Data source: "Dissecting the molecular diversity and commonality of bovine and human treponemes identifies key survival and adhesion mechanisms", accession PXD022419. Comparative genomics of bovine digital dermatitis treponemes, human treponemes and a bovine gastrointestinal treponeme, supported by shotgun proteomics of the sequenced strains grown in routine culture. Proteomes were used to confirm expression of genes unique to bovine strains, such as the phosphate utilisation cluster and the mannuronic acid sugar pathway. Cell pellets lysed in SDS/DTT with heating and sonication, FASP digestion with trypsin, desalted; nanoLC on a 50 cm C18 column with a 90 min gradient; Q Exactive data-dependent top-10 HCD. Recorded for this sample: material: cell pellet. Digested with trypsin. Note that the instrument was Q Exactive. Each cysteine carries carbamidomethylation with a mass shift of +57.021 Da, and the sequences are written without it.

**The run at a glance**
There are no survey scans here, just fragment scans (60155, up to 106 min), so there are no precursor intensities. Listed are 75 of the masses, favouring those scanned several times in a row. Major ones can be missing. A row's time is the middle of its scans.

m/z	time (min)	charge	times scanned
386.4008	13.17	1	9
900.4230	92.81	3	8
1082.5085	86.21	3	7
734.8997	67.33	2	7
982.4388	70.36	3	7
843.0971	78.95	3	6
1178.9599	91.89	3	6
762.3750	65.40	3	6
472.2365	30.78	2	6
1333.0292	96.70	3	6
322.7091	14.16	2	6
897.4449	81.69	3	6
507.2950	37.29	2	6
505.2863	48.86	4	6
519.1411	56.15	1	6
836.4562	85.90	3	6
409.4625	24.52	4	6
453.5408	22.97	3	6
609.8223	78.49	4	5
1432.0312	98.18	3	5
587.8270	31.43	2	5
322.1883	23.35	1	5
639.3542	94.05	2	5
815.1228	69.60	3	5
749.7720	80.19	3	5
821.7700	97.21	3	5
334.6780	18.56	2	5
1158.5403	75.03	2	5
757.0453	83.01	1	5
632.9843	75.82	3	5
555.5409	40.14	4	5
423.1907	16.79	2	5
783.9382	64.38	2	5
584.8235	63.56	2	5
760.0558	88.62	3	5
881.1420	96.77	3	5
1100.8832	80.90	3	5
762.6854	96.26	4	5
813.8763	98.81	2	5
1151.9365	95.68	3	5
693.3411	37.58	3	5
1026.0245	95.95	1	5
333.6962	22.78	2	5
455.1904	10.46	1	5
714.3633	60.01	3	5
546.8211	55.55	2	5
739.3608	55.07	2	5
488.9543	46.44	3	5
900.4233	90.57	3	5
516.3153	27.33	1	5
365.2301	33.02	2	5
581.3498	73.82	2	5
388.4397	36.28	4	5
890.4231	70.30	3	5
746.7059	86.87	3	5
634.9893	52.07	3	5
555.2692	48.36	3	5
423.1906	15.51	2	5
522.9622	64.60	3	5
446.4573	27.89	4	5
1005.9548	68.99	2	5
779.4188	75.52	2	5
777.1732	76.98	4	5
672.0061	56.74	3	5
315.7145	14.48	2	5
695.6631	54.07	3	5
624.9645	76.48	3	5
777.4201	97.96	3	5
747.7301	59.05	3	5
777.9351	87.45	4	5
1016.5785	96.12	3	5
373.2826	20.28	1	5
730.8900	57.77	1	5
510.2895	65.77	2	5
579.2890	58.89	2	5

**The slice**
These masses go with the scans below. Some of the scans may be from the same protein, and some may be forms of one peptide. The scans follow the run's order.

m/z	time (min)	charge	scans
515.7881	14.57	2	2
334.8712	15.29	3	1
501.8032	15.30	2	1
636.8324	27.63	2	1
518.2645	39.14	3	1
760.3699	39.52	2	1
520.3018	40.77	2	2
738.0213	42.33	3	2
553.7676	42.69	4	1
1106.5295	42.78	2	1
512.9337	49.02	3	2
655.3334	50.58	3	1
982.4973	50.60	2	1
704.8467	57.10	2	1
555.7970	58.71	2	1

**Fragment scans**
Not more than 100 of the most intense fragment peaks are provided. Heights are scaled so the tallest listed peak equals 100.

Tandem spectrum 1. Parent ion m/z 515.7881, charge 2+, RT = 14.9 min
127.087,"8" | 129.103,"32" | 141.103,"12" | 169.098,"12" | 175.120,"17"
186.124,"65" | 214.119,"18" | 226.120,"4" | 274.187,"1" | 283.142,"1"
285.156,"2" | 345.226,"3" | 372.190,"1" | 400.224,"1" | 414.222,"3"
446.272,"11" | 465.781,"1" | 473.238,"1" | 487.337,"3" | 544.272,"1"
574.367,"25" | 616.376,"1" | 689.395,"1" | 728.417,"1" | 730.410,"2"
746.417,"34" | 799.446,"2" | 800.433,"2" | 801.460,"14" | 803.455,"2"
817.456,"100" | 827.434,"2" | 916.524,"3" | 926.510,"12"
Annotation:
mz,ion
175.120,y1
186.124,a2
214.119,b2
274.187,y2
285.156,b3
345.226,y3
372.190,int(AGDK)
400.224,y8-18^2+
446.272,y4
574.367,y5
689.395,y6
728.417,y7-18
746.417,y7
799.446,y8-18
800.433,y8-17
817.456,y8
916.524,y9
Candidate: NVAGDKTAVR [0.99]

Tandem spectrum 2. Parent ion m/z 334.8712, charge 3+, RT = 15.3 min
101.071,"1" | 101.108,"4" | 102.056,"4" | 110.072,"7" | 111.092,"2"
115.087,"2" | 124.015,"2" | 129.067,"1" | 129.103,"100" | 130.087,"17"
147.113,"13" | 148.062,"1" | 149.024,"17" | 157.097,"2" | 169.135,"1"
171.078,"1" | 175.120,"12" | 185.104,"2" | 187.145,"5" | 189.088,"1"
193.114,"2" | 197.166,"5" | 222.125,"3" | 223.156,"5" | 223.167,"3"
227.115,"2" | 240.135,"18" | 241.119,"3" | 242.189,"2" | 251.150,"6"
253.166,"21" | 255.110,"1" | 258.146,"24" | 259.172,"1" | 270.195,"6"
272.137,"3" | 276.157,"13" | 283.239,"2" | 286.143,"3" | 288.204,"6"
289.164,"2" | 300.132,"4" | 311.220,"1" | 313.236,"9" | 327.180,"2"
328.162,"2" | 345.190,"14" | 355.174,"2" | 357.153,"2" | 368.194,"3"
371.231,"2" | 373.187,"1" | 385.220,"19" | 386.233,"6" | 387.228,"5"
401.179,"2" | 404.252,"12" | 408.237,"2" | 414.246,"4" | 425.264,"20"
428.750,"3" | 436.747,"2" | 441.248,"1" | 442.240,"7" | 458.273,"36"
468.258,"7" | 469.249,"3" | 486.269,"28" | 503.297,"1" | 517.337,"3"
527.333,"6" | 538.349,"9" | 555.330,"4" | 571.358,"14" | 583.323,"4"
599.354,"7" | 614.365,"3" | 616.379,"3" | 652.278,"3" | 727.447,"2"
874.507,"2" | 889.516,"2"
Annotation:
mz,ion
101.108,imm K
102.056,imm E
129.103,y1-18
130.087,y1-17
147.113,y1
193.114,b3^2+
253.166,b2-17
258.146,y2-18
259.172,y4^2+
270.195,b2
276.157,y2
355.174,int(RDT-18)
368.194,b3-17
371.231,int(LKE)
373.187,int(RDT)
385.220,b3
387.228,y3-17
404.252,y3
428.750,b7^2+
436.747,y7-17^2+
458.273,a4
468.258,b4-18
486.269,b4
517.337,y4
571.358,a5
599.354,b5
727.447,b6
889.516,y7
Candidate: IRDTLKEK [0.99]

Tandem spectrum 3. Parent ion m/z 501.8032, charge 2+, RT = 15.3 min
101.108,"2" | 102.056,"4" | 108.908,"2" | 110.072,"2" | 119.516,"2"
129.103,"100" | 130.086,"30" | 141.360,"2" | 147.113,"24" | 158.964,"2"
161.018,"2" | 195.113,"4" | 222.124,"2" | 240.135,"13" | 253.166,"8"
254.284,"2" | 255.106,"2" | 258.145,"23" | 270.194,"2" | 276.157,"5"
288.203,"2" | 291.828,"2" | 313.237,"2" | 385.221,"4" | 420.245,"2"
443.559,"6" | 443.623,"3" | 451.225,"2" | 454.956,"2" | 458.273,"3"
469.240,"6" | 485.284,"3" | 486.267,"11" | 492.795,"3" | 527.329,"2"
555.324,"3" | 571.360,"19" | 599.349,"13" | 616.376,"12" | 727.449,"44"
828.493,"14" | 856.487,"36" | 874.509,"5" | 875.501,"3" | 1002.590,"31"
The same neutral mass as scan 2, at another charge and at about the same time. Shared peaks include scan 2's b2, b3, b4, b5, b6, y1 and y2.
Annotation:
mz,ion
101.108,imm K
102.056,imm E
129.103,y1-18
130.086,y1-17
147.113,y1
253.166,b2-17
258.145,y2-18
270.194,b2
276.157,y2
385.221,b3
458.273,a4
469.240,b4-17
486.267,b4
492.795,prec-18^2+
571.360,a5
599.349,b5
727.449,b6
828.493,a7
856.487,b7
1002.590,prec
Candidate: IRDTLKEK [0.99]

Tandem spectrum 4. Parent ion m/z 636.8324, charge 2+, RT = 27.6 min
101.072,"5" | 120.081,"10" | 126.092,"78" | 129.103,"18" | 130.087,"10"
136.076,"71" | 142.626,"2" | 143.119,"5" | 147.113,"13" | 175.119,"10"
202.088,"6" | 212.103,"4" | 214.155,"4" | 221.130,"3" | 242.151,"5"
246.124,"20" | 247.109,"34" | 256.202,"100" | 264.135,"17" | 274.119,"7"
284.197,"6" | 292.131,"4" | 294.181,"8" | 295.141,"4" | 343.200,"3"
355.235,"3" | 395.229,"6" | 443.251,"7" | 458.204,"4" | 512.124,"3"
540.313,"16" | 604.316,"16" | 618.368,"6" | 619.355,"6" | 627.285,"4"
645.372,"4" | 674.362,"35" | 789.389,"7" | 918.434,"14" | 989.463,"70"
Annotation: no ion series assigned
Candidate: unknown

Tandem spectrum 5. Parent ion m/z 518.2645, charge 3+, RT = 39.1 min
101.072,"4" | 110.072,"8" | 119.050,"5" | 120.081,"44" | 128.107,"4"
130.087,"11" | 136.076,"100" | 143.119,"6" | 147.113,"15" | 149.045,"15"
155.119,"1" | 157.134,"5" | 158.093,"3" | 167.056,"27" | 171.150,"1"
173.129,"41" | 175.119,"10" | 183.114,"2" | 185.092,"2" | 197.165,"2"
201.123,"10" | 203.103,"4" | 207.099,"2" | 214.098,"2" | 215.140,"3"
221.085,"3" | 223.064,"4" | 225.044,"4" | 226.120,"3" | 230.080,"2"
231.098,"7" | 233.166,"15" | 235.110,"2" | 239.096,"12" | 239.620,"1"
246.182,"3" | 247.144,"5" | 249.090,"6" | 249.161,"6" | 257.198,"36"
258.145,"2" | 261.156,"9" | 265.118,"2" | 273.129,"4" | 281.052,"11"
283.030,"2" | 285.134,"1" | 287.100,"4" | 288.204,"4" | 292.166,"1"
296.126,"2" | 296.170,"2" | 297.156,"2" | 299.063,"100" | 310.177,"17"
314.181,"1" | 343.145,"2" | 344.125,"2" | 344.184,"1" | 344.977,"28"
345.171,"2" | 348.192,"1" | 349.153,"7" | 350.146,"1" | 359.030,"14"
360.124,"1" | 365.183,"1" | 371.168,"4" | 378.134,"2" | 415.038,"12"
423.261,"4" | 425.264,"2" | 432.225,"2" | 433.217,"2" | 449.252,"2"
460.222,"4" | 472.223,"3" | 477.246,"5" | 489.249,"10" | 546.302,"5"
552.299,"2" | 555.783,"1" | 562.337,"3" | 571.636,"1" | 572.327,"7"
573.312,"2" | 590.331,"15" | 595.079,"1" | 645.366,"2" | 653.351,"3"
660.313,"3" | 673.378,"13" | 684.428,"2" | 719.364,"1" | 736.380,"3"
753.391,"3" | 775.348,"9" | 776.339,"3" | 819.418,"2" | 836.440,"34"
Annotation:
mz,ion
130.087,y1-17
136.076,imm Y
147.113,y1
226.120,b2-17
292.166,y2-18
296.170,b3-18
297.156,b3-17
310.177,y2
314.181,b3
344.184,int(TEI)
348.192,int(AYL)
349.153,int(NAY)
360.124,int(M(ox)TE-18)
378.134,int(M(ox)TE)
423.261,y3
449.252,a4
460.222,b4-17
477.246,b4
552.299,y4
562.337,a5
572.327,b5-18
573.312,b5-17
590.331,b5
653.351,y5
753.391,b6
Candidate: KNAYLYM(ox)TEIYK [0.99]

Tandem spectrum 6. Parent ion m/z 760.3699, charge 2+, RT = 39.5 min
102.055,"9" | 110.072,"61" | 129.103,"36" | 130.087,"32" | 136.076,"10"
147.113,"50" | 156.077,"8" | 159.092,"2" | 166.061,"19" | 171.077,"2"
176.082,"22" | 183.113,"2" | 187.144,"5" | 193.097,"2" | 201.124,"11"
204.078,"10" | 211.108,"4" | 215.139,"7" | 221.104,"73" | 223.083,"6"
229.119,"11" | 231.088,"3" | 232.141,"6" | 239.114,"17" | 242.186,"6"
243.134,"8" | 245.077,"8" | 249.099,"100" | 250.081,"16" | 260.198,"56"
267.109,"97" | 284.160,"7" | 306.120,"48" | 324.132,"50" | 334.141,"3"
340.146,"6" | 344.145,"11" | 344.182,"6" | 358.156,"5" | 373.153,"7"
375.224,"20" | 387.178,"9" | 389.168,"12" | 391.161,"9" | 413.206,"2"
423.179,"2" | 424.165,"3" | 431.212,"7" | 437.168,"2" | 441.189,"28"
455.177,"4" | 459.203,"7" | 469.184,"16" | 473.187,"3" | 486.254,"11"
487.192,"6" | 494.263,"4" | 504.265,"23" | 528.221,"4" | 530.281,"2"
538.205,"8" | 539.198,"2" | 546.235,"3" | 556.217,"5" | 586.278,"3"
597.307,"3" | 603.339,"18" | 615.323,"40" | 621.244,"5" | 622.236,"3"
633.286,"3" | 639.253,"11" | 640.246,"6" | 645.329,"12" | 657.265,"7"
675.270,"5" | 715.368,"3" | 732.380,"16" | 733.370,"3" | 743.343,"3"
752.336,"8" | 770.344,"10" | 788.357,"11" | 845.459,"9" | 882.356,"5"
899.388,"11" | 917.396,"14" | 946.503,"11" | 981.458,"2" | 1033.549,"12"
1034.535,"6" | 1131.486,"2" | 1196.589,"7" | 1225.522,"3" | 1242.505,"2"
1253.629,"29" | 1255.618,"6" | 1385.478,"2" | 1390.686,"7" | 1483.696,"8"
Annotation:
mz,ion
102.055,a1
110.072,imm H
129.103,y1-18
130.087,y1-17
136.076,imm Y
147.113,y1
187.144,int(TI-28)
201.124,int(EV-28)
211.108,int(EV-18)
215.139,int(TI)
229.119,int(EV)
239.114,a2
242.186,y2-18
243.134,int(IE)
245.077,int(ED)
249.099,b2-18
260.198,y2
267.109,b2
306.120,b3-18
324.132,b3
344.145,int(VED)
344.182,int(TIE)
375.224,y3
431.212,int(STIE)
459.203,b8^2+
469.184,b4-18
473.187,int(EVED)
486.254,y4-18
487.192,b4
504.265,y4
556.217,b5-18
603.339,y5
657.265,b6-18
675.270,b6
732.380,y6
770.344,b7-18
788.357,b7
845.459,y7
899.388,b8-18
917.396,b8
946.503,y8
1033.549,y9
1196.589,y10
1242.505,b11-18
1253.629,y11
1390.686,y12
Candidate: EHGYSTIEVEDLK [0.99]

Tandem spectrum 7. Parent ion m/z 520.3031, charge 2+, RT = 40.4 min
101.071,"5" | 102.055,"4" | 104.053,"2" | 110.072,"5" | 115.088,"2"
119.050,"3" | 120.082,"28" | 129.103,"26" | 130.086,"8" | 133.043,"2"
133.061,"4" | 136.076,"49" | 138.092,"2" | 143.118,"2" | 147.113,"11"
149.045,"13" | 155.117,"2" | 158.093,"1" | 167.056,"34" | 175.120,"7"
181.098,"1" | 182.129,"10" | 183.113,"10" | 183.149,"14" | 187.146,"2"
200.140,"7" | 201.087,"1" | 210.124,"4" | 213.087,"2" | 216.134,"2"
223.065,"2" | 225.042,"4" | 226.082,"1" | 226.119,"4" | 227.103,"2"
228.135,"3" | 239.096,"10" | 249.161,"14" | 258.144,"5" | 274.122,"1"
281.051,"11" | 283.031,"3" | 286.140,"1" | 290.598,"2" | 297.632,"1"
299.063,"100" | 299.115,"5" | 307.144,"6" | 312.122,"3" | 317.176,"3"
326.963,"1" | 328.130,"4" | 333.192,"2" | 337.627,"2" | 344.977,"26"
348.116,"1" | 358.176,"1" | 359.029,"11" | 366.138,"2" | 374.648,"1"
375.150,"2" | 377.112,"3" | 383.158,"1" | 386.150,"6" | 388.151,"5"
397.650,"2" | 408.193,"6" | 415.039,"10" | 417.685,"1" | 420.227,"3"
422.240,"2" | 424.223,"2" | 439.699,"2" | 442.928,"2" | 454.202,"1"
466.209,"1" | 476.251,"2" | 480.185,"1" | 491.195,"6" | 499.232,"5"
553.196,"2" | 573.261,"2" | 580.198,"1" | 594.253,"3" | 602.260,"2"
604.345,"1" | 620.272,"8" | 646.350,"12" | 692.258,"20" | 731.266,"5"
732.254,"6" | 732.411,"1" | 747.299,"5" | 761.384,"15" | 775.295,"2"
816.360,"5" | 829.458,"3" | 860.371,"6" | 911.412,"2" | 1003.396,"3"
Annotation: no ion series assigned
Candidate: no confident match

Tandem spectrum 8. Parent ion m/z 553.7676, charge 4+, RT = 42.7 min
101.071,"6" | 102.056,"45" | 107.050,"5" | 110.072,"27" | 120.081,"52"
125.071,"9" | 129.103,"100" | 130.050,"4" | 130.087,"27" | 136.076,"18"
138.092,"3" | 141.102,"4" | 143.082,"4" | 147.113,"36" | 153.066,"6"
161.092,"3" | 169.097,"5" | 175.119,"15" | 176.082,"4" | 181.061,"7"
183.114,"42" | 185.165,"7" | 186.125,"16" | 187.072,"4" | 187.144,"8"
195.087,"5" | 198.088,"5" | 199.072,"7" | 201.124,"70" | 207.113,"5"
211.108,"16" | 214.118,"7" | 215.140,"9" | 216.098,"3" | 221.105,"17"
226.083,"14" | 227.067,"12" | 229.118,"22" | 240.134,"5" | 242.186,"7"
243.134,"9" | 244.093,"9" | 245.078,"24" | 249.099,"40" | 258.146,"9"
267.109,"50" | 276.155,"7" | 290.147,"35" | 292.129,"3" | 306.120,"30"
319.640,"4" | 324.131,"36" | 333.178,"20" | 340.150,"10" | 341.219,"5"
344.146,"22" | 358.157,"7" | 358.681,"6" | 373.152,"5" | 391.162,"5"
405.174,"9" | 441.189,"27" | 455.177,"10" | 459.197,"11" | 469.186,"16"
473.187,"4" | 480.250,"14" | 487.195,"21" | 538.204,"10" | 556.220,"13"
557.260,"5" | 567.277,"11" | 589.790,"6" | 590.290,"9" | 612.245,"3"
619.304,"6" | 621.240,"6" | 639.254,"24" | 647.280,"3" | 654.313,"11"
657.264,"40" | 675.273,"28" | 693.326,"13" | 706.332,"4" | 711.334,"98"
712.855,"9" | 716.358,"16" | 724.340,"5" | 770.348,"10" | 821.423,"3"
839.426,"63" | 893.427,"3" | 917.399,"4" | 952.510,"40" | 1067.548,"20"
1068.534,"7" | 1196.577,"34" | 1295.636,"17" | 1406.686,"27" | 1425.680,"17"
Relative to scan 6, the neutral mass is about 692.32 Da heavier. Recurring here: scan 6's b2, b3, b4, b6, b8, b8^2+ and y1. Shifted by that mass: that scan's y2 to 952.510 (y9 here), y3 to 1067.548 (y10 here), y4 to 1196.577 (y11 here), y5 to 1295.636 (y12 here).
Annotation:
mz,ion
102.056,a1
110.072,imm H
120.081,imm F
129.103,y1-18
130.087,y1-17
136.076,imm Y
147.113,y1
186.125,int(KG)
187.072,int(GE)
187.144,int(TI-28)
195.087,int(HG)
201.124,int(EV-28)
211.108,int(EV-18)
215.140,int(TI)
227.067,int(ED-18)
229.118,int(EV)
242.186,int(LK)
243.134,int(IE)
245.078,int(ED)
249.099,b2-18
258.146,y2-18
267.109,b2
276.155,y2
292.129,int(SFG)
306.120,b3-18
324.131,b3
333.178,y3
344.146,int(VED)
459.197,b8^2+
469.186,b4-18
473.187,int(EVED)
480.250,y4
487.195,b4
556.220,b5-18
567.277,y5
589.790,y11-18^2+
590.290,y11-17^2+
647.280,a6
654.313,y6
657.264,b6-18
675.273,b6
693.326,y7-18
711.334,y7
712.855,y13^2+
770.348,b7-18
821.423,y8-18
839.426,y8
917.399,b8
952.510,y9
1067.548,y10
1196.577,y11
1295.636,y12
1406.686,y13-18
Candidate: EHGYSTIEVEDLKGSSFGEK [0.99]

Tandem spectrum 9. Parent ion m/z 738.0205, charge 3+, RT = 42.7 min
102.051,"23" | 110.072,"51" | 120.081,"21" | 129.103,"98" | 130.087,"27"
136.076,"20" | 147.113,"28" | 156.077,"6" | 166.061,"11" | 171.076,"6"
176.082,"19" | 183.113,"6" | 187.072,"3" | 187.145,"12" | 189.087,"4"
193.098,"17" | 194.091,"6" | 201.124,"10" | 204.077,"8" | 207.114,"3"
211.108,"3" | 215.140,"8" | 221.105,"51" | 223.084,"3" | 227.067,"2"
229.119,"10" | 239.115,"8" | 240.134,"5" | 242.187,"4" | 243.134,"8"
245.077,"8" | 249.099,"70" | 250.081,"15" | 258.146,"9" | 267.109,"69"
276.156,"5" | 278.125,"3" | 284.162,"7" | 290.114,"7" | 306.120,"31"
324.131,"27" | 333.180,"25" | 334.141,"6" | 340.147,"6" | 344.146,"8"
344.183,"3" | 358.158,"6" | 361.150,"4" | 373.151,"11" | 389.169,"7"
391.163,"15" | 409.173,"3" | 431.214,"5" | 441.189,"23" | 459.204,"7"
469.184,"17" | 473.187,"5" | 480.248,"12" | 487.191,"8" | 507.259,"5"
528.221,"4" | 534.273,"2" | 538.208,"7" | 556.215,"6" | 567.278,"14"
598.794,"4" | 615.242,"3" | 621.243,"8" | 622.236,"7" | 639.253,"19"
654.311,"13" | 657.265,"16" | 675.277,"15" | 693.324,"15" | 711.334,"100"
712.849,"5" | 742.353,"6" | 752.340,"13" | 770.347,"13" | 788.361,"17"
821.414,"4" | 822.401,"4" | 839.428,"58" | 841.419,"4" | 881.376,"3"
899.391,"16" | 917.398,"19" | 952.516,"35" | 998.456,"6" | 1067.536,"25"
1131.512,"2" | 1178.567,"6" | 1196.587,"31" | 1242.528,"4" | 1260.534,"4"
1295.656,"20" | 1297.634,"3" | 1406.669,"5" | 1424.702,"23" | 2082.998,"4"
The same neutral mass as scan 8, in a different charge state and at about the same time. The peaks in common include scan 8's y6, y7, y8, y9, y10, y11, y12 and y13^2+.
Annotation:
mz,ion
110.072,imm H
120.081,imm F
129.103,y1-18
130.087,y1-17
136.076,imm Y
147.113,y1
171.076,int(ST-18)
187.072,int(GE)
187.145,int(TI-28)
189.087,int(ST)
201.124,int(EV-28)
211.108,int(EV-18)
215.140,int(TI)
227.067,int(ED-18)
229.119,int(EV)
239.115,a2
242.187,int(LK)
243.134,int(IE)
245.077,int(ED)
249.099,b2-18
258.146,y2-18
267.109,b2
276.156,y2
306.120,b3-18
324.131,b3
333.180,y3
334.141,int(FGE)
344.146,int(VED)
344.183,int(TIE)
409.173,int(GYST)
431.214,int(STIE)
459.204,b8^2+
469.184,b4-18
473.187,int(EVED)
480.248,y4
487.191,b4
534.273,y10^2+
556.215,b5-18
567.278,y5
598.794,y11^2+
654.311,y6
657.265,b6-18
675.277,b6
693.324,y7-18
711.334,y7
712.849,y13^2+
742.353,b13-18^2+
770.347,b7-18
788.361,b7
821.414,y8-18
822.401,y8-17
839.428,y8
899.391,b8-18
917.398,b8
952.516,y9
998.456,b9-18
1067.536,y10
1178.567,y11-18
1196.587,y11
1242.528,b11-18
1260.534,b11
1295.656,y12
1406.669,y13-18
1424.702,y13
2082.998,y19
Candidate: EHGYSTIEVEDLKGSSFGEK [0.99]

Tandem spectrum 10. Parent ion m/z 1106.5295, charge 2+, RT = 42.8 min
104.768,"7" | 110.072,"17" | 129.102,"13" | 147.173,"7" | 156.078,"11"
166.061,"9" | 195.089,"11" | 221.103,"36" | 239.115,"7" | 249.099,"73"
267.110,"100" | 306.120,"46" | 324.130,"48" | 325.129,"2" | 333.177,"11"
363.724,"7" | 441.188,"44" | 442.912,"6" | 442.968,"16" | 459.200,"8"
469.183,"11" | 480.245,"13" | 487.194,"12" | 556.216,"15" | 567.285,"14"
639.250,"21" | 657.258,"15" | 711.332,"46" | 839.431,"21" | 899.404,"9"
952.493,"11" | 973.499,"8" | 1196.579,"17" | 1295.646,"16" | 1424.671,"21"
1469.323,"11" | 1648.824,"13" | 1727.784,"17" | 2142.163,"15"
The same neutral mass as scan 8, in a different charge state and at about the same time. Shared peaks include that scan's b4, y3, y4, y5, y7, y8, y11 and y12.
Annotation:
mz,ion
110.072,imm H
129.102,y1-18
195.089,int(HG)
239.115,a2
249.099,b2-18
267.110,b2
306.120,b3-18
324.130,b3
333.177,y3
459.200,a4
469.183,b4-18
480.245,y4
487.194,b4
556.216,b5-18
567.285,y5
657.258,b6-18
711.332,y7
839.431,y8
1196.579,y11
1295.646,y12
Candidate: EHGYSTIEVEDLKGSSFGEK [0.99]

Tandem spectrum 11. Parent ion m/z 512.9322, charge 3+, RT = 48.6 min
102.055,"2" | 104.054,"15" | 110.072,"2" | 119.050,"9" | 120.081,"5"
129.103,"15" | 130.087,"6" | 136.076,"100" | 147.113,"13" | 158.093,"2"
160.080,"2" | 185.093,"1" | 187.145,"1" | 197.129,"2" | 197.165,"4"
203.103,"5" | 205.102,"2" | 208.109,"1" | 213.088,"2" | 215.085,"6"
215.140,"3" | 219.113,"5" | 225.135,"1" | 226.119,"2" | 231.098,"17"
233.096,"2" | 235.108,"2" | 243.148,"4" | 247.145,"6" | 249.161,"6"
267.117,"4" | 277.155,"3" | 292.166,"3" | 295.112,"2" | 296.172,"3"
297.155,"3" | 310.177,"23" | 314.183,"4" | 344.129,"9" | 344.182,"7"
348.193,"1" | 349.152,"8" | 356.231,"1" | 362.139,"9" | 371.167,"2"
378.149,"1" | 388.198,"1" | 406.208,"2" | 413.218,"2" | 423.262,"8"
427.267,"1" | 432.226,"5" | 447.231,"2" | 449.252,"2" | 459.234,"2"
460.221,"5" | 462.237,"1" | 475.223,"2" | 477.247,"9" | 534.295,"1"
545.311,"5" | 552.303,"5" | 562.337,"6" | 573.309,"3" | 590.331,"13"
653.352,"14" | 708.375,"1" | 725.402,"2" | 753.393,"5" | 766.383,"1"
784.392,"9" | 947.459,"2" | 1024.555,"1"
Compared with scan 5, the neutral mass is about 16.00 Da lighter. Recurring here: scan 5's b4, b5, b6, y1, y2, y3, y4 and y5.
Annotation:
mz,ion
102.055,imm E
104.054,imm M
129.103,y1-18
130.087,y1-17
136.076,imm Y
147.113,y1
203.103,int(TE-28)
205.102,int(MT-28)
213.088,int(TE-18)
215.085,int(MT-18)
225.135,b2-18
226.119,b2-17
231.098,int(TE)
233.096,int(MT)
235.108,int(AY)
243.148,b2
249.161,int(YL-28)
267.117,int(YM-28)
277.155,int(YL)
292.166,y2-18
295.112,int(YM)
296.172,b3-18
297.155,b3-17
310.177,y2
314.183,b3
344.129,int(MTE-18)
344.182,int(TEI)
348.193,int(AYL)
349.152,int(NAY)
362.139,int(MTE)
423.262,y3
449.252,a4
459.234,b4-18
460.221,b4-17
462.237,int(NAYL)
475.223,int(MTEI)
477.247,b4
534.295,y4-18
552.303,y4
562.337,a5
573.309,b5-17
590.331,b5
653.352,y5
725.402,a6
753.393,b6
766.383,y6-18
784.392,y6
947.459,y7
Candidate: KNAYLYMTEIYK [0.99]

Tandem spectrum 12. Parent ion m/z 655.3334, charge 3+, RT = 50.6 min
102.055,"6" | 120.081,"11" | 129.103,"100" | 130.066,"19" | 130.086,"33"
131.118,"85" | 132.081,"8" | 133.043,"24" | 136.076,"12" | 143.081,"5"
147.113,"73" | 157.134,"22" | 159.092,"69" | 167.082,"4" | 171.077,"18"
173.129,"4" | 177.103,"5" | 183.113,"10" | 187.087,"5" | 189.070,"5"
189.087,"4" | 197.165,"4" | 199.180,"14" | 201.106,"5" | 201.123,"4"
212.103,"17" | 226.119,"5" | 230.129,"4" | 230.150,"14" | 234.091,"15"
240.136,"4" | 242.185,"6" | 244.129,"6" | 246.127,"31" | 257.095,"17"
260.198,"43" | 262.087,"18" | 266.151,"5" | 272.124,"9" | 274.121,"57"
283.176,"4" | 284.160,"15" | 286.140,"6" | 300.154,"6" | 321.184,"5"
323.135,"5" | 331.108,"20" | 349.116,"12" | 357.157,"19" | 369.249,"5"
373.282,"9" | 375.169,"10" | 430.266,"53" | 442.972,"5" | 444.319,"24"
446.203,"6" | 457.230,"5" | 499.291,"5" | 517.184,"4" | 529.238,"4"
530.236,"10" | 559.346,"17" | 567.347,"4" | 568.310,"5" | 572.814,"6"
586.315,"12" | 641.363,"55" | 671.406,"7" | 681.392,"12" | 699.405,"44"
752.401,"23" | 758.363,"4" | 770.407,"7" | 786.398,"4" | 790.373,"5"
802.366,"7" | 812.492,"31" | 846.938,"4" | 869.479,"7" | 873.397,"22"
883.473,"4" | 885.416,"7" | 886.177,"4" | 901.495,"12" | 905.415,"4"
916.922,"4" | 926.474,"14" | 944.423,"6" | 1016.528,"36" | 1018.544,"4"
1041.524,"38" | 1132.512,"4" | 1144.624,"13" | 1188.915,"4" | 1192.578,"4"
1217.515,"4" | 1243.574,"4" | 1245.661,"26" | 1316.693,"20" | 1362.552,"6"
Annotation:
mz,ion
102.055,imm E
129.103,y1-18
130.086,y1-17
133.043,imm C(cam)
147.113,y1
159.092,imm W
242.185,y2-18
246.127,a2
260.198,y2
274.121,b2
286.140,int(VDA)
300.154,int(DAL)
331.108,int(CTS-18)
349.116,int(CTS)
357.157,b3-18
373.282,y3
375.169,b3
444.319,y4
446.203,int(TSWA)
559.346,y5
572.814,y10^2+
802.366,b7-18
901.495,y8
1016.528,y9
1144.624,y10
1245.661,y11
1316.693,y12
Candidate: ICTSWATKDENVDALIK [0.99]
Another precursor seems to contribute: KAGIESIIIDGVEPNPSVK (3+, m/z 656.04): y4 430.266, b5 499.291, y6 641.363, b7 699.405, y7 770.407, b8 812.492, y8 869.479, y10 1041.524

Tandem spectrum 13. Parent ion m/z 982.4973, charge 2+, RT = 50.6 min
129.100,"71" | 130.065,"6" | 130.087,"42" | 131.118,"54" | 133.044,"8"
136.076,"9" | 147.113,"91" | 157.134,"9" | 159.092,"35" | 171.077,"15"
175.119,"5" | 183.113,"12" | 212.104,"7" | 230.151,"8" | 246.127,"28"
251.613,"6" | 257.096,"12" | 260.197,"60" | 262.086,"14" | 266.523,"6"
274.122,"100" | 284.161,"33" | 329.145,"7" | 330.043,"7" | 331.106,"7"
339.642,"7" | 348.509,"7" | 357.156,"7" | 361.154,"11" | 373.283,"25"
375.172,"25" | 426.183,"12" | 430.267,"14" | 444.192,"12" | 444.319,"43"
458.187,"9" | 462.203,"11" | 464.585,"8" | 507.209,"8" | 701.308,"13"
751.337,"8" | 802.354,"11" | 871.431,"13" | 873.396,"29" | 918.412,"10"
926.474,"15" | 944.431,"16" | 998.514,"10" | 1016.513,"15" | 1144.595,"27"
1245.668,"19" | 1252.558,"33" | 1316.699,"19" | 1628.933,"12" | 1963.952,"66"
Same neutral mass as scan 12, in a different charge state and at about the same time. Shared peaks include scan 12's b3, y1, y2, y3, y4, y9, y11 and y12.
Annotation:
mz,ion
130.087,y1-17
133.044,imm C(cam)
147.113,y1
159.092,imm W
230.151,int(TK)
246.127,a2
260.197,y2
262.086,int(CT)
274.122,b2
329.145,int(NVD)
357.156,b3-18
373.283,y3
375.172,b3
444.192,b4-18
444.319,y4
458.187,int(DENV)
462.203,b4
701.308,b6-18
802.354,b7-18
998.514,y9-18
1016.513,y9
1245.668,y11
1316.699,y12
Candidate: ICTSWATKDENVDALIK [0.99]

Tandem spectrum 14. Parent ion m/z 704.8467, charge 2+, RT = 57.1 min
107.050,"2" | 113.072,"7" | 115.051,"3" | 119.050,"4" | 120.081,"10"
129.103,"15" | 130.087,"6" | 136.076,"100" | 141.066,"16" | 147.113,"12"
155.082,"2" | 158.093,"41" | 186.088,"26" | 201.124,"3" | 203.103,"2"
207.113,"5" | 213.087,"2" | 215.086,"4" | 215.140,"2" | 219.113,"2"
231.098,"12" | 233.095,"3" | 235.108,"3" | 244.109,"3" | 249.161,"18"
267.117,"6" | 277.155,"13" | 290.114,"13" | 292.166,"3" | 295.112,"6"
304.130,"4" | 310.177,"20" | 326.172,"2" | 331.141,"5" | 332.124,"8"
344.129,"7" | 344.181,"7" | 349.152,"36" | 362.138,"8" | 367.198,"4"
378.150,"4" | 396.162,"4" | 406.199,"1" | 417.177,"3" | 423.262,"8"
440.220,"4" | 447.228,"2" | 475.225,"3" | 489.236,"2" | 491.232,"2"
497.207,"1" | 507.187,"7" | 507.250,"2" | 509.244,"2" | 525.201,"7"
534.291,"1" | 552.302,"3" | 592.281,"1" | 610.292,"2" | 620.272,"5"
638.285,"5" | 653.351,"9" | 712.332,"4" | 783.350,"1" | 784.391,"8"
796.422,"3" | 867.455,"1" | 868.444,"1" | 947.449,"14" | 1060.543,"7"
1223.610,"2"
Compared with scan 11, the neutral mass is about 128.10 Da lighter. Shared peaks include scan 11's y1, y2, y3, y4, y5, y6 and y7. Shifted by that mass: that scan's b3 to 186.088 (b2 here), b4 to 349.152 (b3 here).
Annotation:
mz,ion
129.103,y1-18
130.087,y1-17
136.076,imm Y
147.113,y1
158.093,a2
186.088,b2
203.103,int(TE-28)
207.113,int(AY-28)
213.087,int(TE-18)
215.086,int(MT-18)
231.098,int(TE)
233.095,int(MT)
235.108,int(AY)
249.161,int(YL-28)
267.117,int(YM-28)
277.155,int(YL)
292.166,y2-18
295.112,int(YM)
310.177,y2
326.172,int(TEI-18)
331.141,b3-18
332.124,b3-17
344.129,int(MTE-18)
344.181,int(TEI)
349.152,b3
362.138,int(MTE)
378.150,int(YMT-18)
396.162,int(YMT)
406.199,int(EIY)
423.262,y3
440.220,int(YLY)
475.225,int(MTEI)
509.244,int(LYMT)
525.201,int(YMTE)
534.291,y4-18
552.302,y4
653.351,y5
784.391,y6
947.449,y7
1060.543,y8
1223.610,y9
Candidate: NAYLYMTEIYK [0.99]
Another precursor seems to contribute: SGYKFEPGFDIAGGTTLGYK (3+, m/z 703.35): y3 367.198, b6 712.332, y8 796.422, y9 867.455

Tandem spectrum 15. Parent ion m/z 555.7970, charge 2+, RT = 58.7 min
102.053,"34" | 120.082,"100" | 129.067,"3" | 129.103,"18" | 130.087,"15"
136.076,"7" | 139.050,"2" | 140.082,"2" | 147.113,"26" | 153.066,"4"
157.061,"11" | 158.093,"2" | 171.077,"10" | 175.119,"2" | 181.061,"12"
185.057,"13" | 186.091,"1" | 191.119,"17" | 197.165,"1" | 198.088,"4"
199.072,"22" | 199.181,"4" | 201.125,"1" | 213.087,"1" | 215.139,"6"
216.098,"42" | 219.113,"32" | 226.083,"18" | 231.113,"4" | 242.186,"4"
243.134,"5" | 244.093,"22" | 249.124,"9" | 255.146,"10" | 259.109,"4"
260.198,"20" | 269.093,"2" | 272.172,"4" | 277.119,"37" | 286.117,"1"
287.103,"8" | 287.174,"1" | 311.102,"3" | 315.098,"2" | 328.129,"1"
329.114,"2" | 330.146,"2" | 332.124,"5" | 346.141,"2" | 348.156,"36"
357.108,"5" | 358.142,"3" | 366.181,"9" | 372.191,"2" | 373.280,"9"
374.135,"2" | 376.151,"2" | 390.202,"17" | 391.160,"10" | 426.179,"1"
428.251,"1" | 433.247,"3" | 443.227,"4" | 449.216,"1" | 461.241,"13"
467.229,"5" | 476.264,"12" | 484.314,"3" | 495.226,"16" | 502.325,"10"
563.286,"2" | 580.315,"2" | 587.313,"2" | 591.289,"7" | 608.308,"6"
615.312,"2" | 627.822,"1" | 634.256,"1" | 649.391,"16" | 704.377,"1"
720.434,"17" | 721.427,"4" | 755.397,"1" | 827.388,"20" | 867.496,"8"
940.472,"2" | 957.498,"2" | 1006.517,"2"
Annotation:
mz,ion
120.082,imm F
129.103,y1-18
130.087,y1-17
147.113,y1
216.098,a2
226.083,b2-18
242.186,y2-18
244.093,b2
260.198,y2
330.146,int(EFA-18)
348.156,int(EFA)
366.181,int(FAF)
372.191,int(FEI-18)
373.280,y3
374.135,b3-17
390.202,int(FEI)
391.160,b3
461.241,int(AFEI)
484.314,y4-18
495.226,int(EFAF)
502.325,y4
649.391,y5
720.434,y6
867.496,y7
Candidate: NEFAFEIIK [0.99]

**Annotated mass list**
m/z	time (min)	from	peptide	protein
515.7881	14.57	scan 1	NVAGDKTAVR	Aminotransferase class V-fold PLP-dependent enzyme (A0A0B7GV82)
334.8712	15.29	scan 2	IRDTLKEK	Aminotransferase class V-fold PLP-dependent enzyme (A0A0B7GV82)
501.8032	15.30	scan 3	IRDTLKEK	Aminotransferase class V-fold PLP-dependent enzyme (A0A0B7GV82)
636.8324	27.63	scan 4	no label	-
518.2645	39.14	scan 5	KNAYLYM(ox)TEIYK	Uncharacterized protein (A0A0B7GV07)
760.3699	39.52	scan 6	EHGYSTIEVEDLK	Uncharacterized protein (A0A0B7GV07)
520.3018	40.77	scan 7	no label	-
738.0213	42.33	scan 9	EHGYSTIEVEDLKGSSFGEK	Uncharacterized protein (A0A0B7GV07)
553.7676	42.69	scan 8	EHGYSTIEVEDLKGSSFGEK	Uncharacterized protein (A0A0B7GV07)
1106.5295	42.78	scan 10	EHGYSTIEVEDLKGSSFGEK	Uncharacterized protein (A0A0B7GV07)
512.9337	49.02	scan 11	KNAYLYMTEIYK	Uncharacterized protein (A0A0B7GV07)
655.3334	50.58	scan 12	ICTSWATKDENVDALIK	Aminotransferase class V-fold PLP-dependent enzyme (A0A0B7GV82)
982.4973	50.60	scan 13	ICTSWATKDENVDALIK	Aminotransferase class V-fold PLP-dependent enzyme (A0A0B7GV82)
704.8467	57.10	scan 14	NAYLYMTEIYK	Uncharacterized protein (A0A0B7GV07)
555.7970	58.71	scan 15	NEFAFEIIK	Aminotransferase class V-fold PLP-dependent enzyme (A0A0B7GV82)

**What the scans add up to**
- Scans 1, 2, 3, 12, 13 and 15: 4 peptides of Aminotransferase class V-fold PLP-dependent enzyme (FUT82_07715, A0A0B7GV82, Treponema phagedenis). These scans cover residues 270-277 and 304-339 of its 345 residues.
- Scans 5, 6, 8, 9, 10, 11 and 14: 4 peptides of Uncharacterized protein (FUT82_06465, A0A0B7GV07, Treponema phagedenis). These scans cover residues 36-47 and 84-103 of its 119 residues.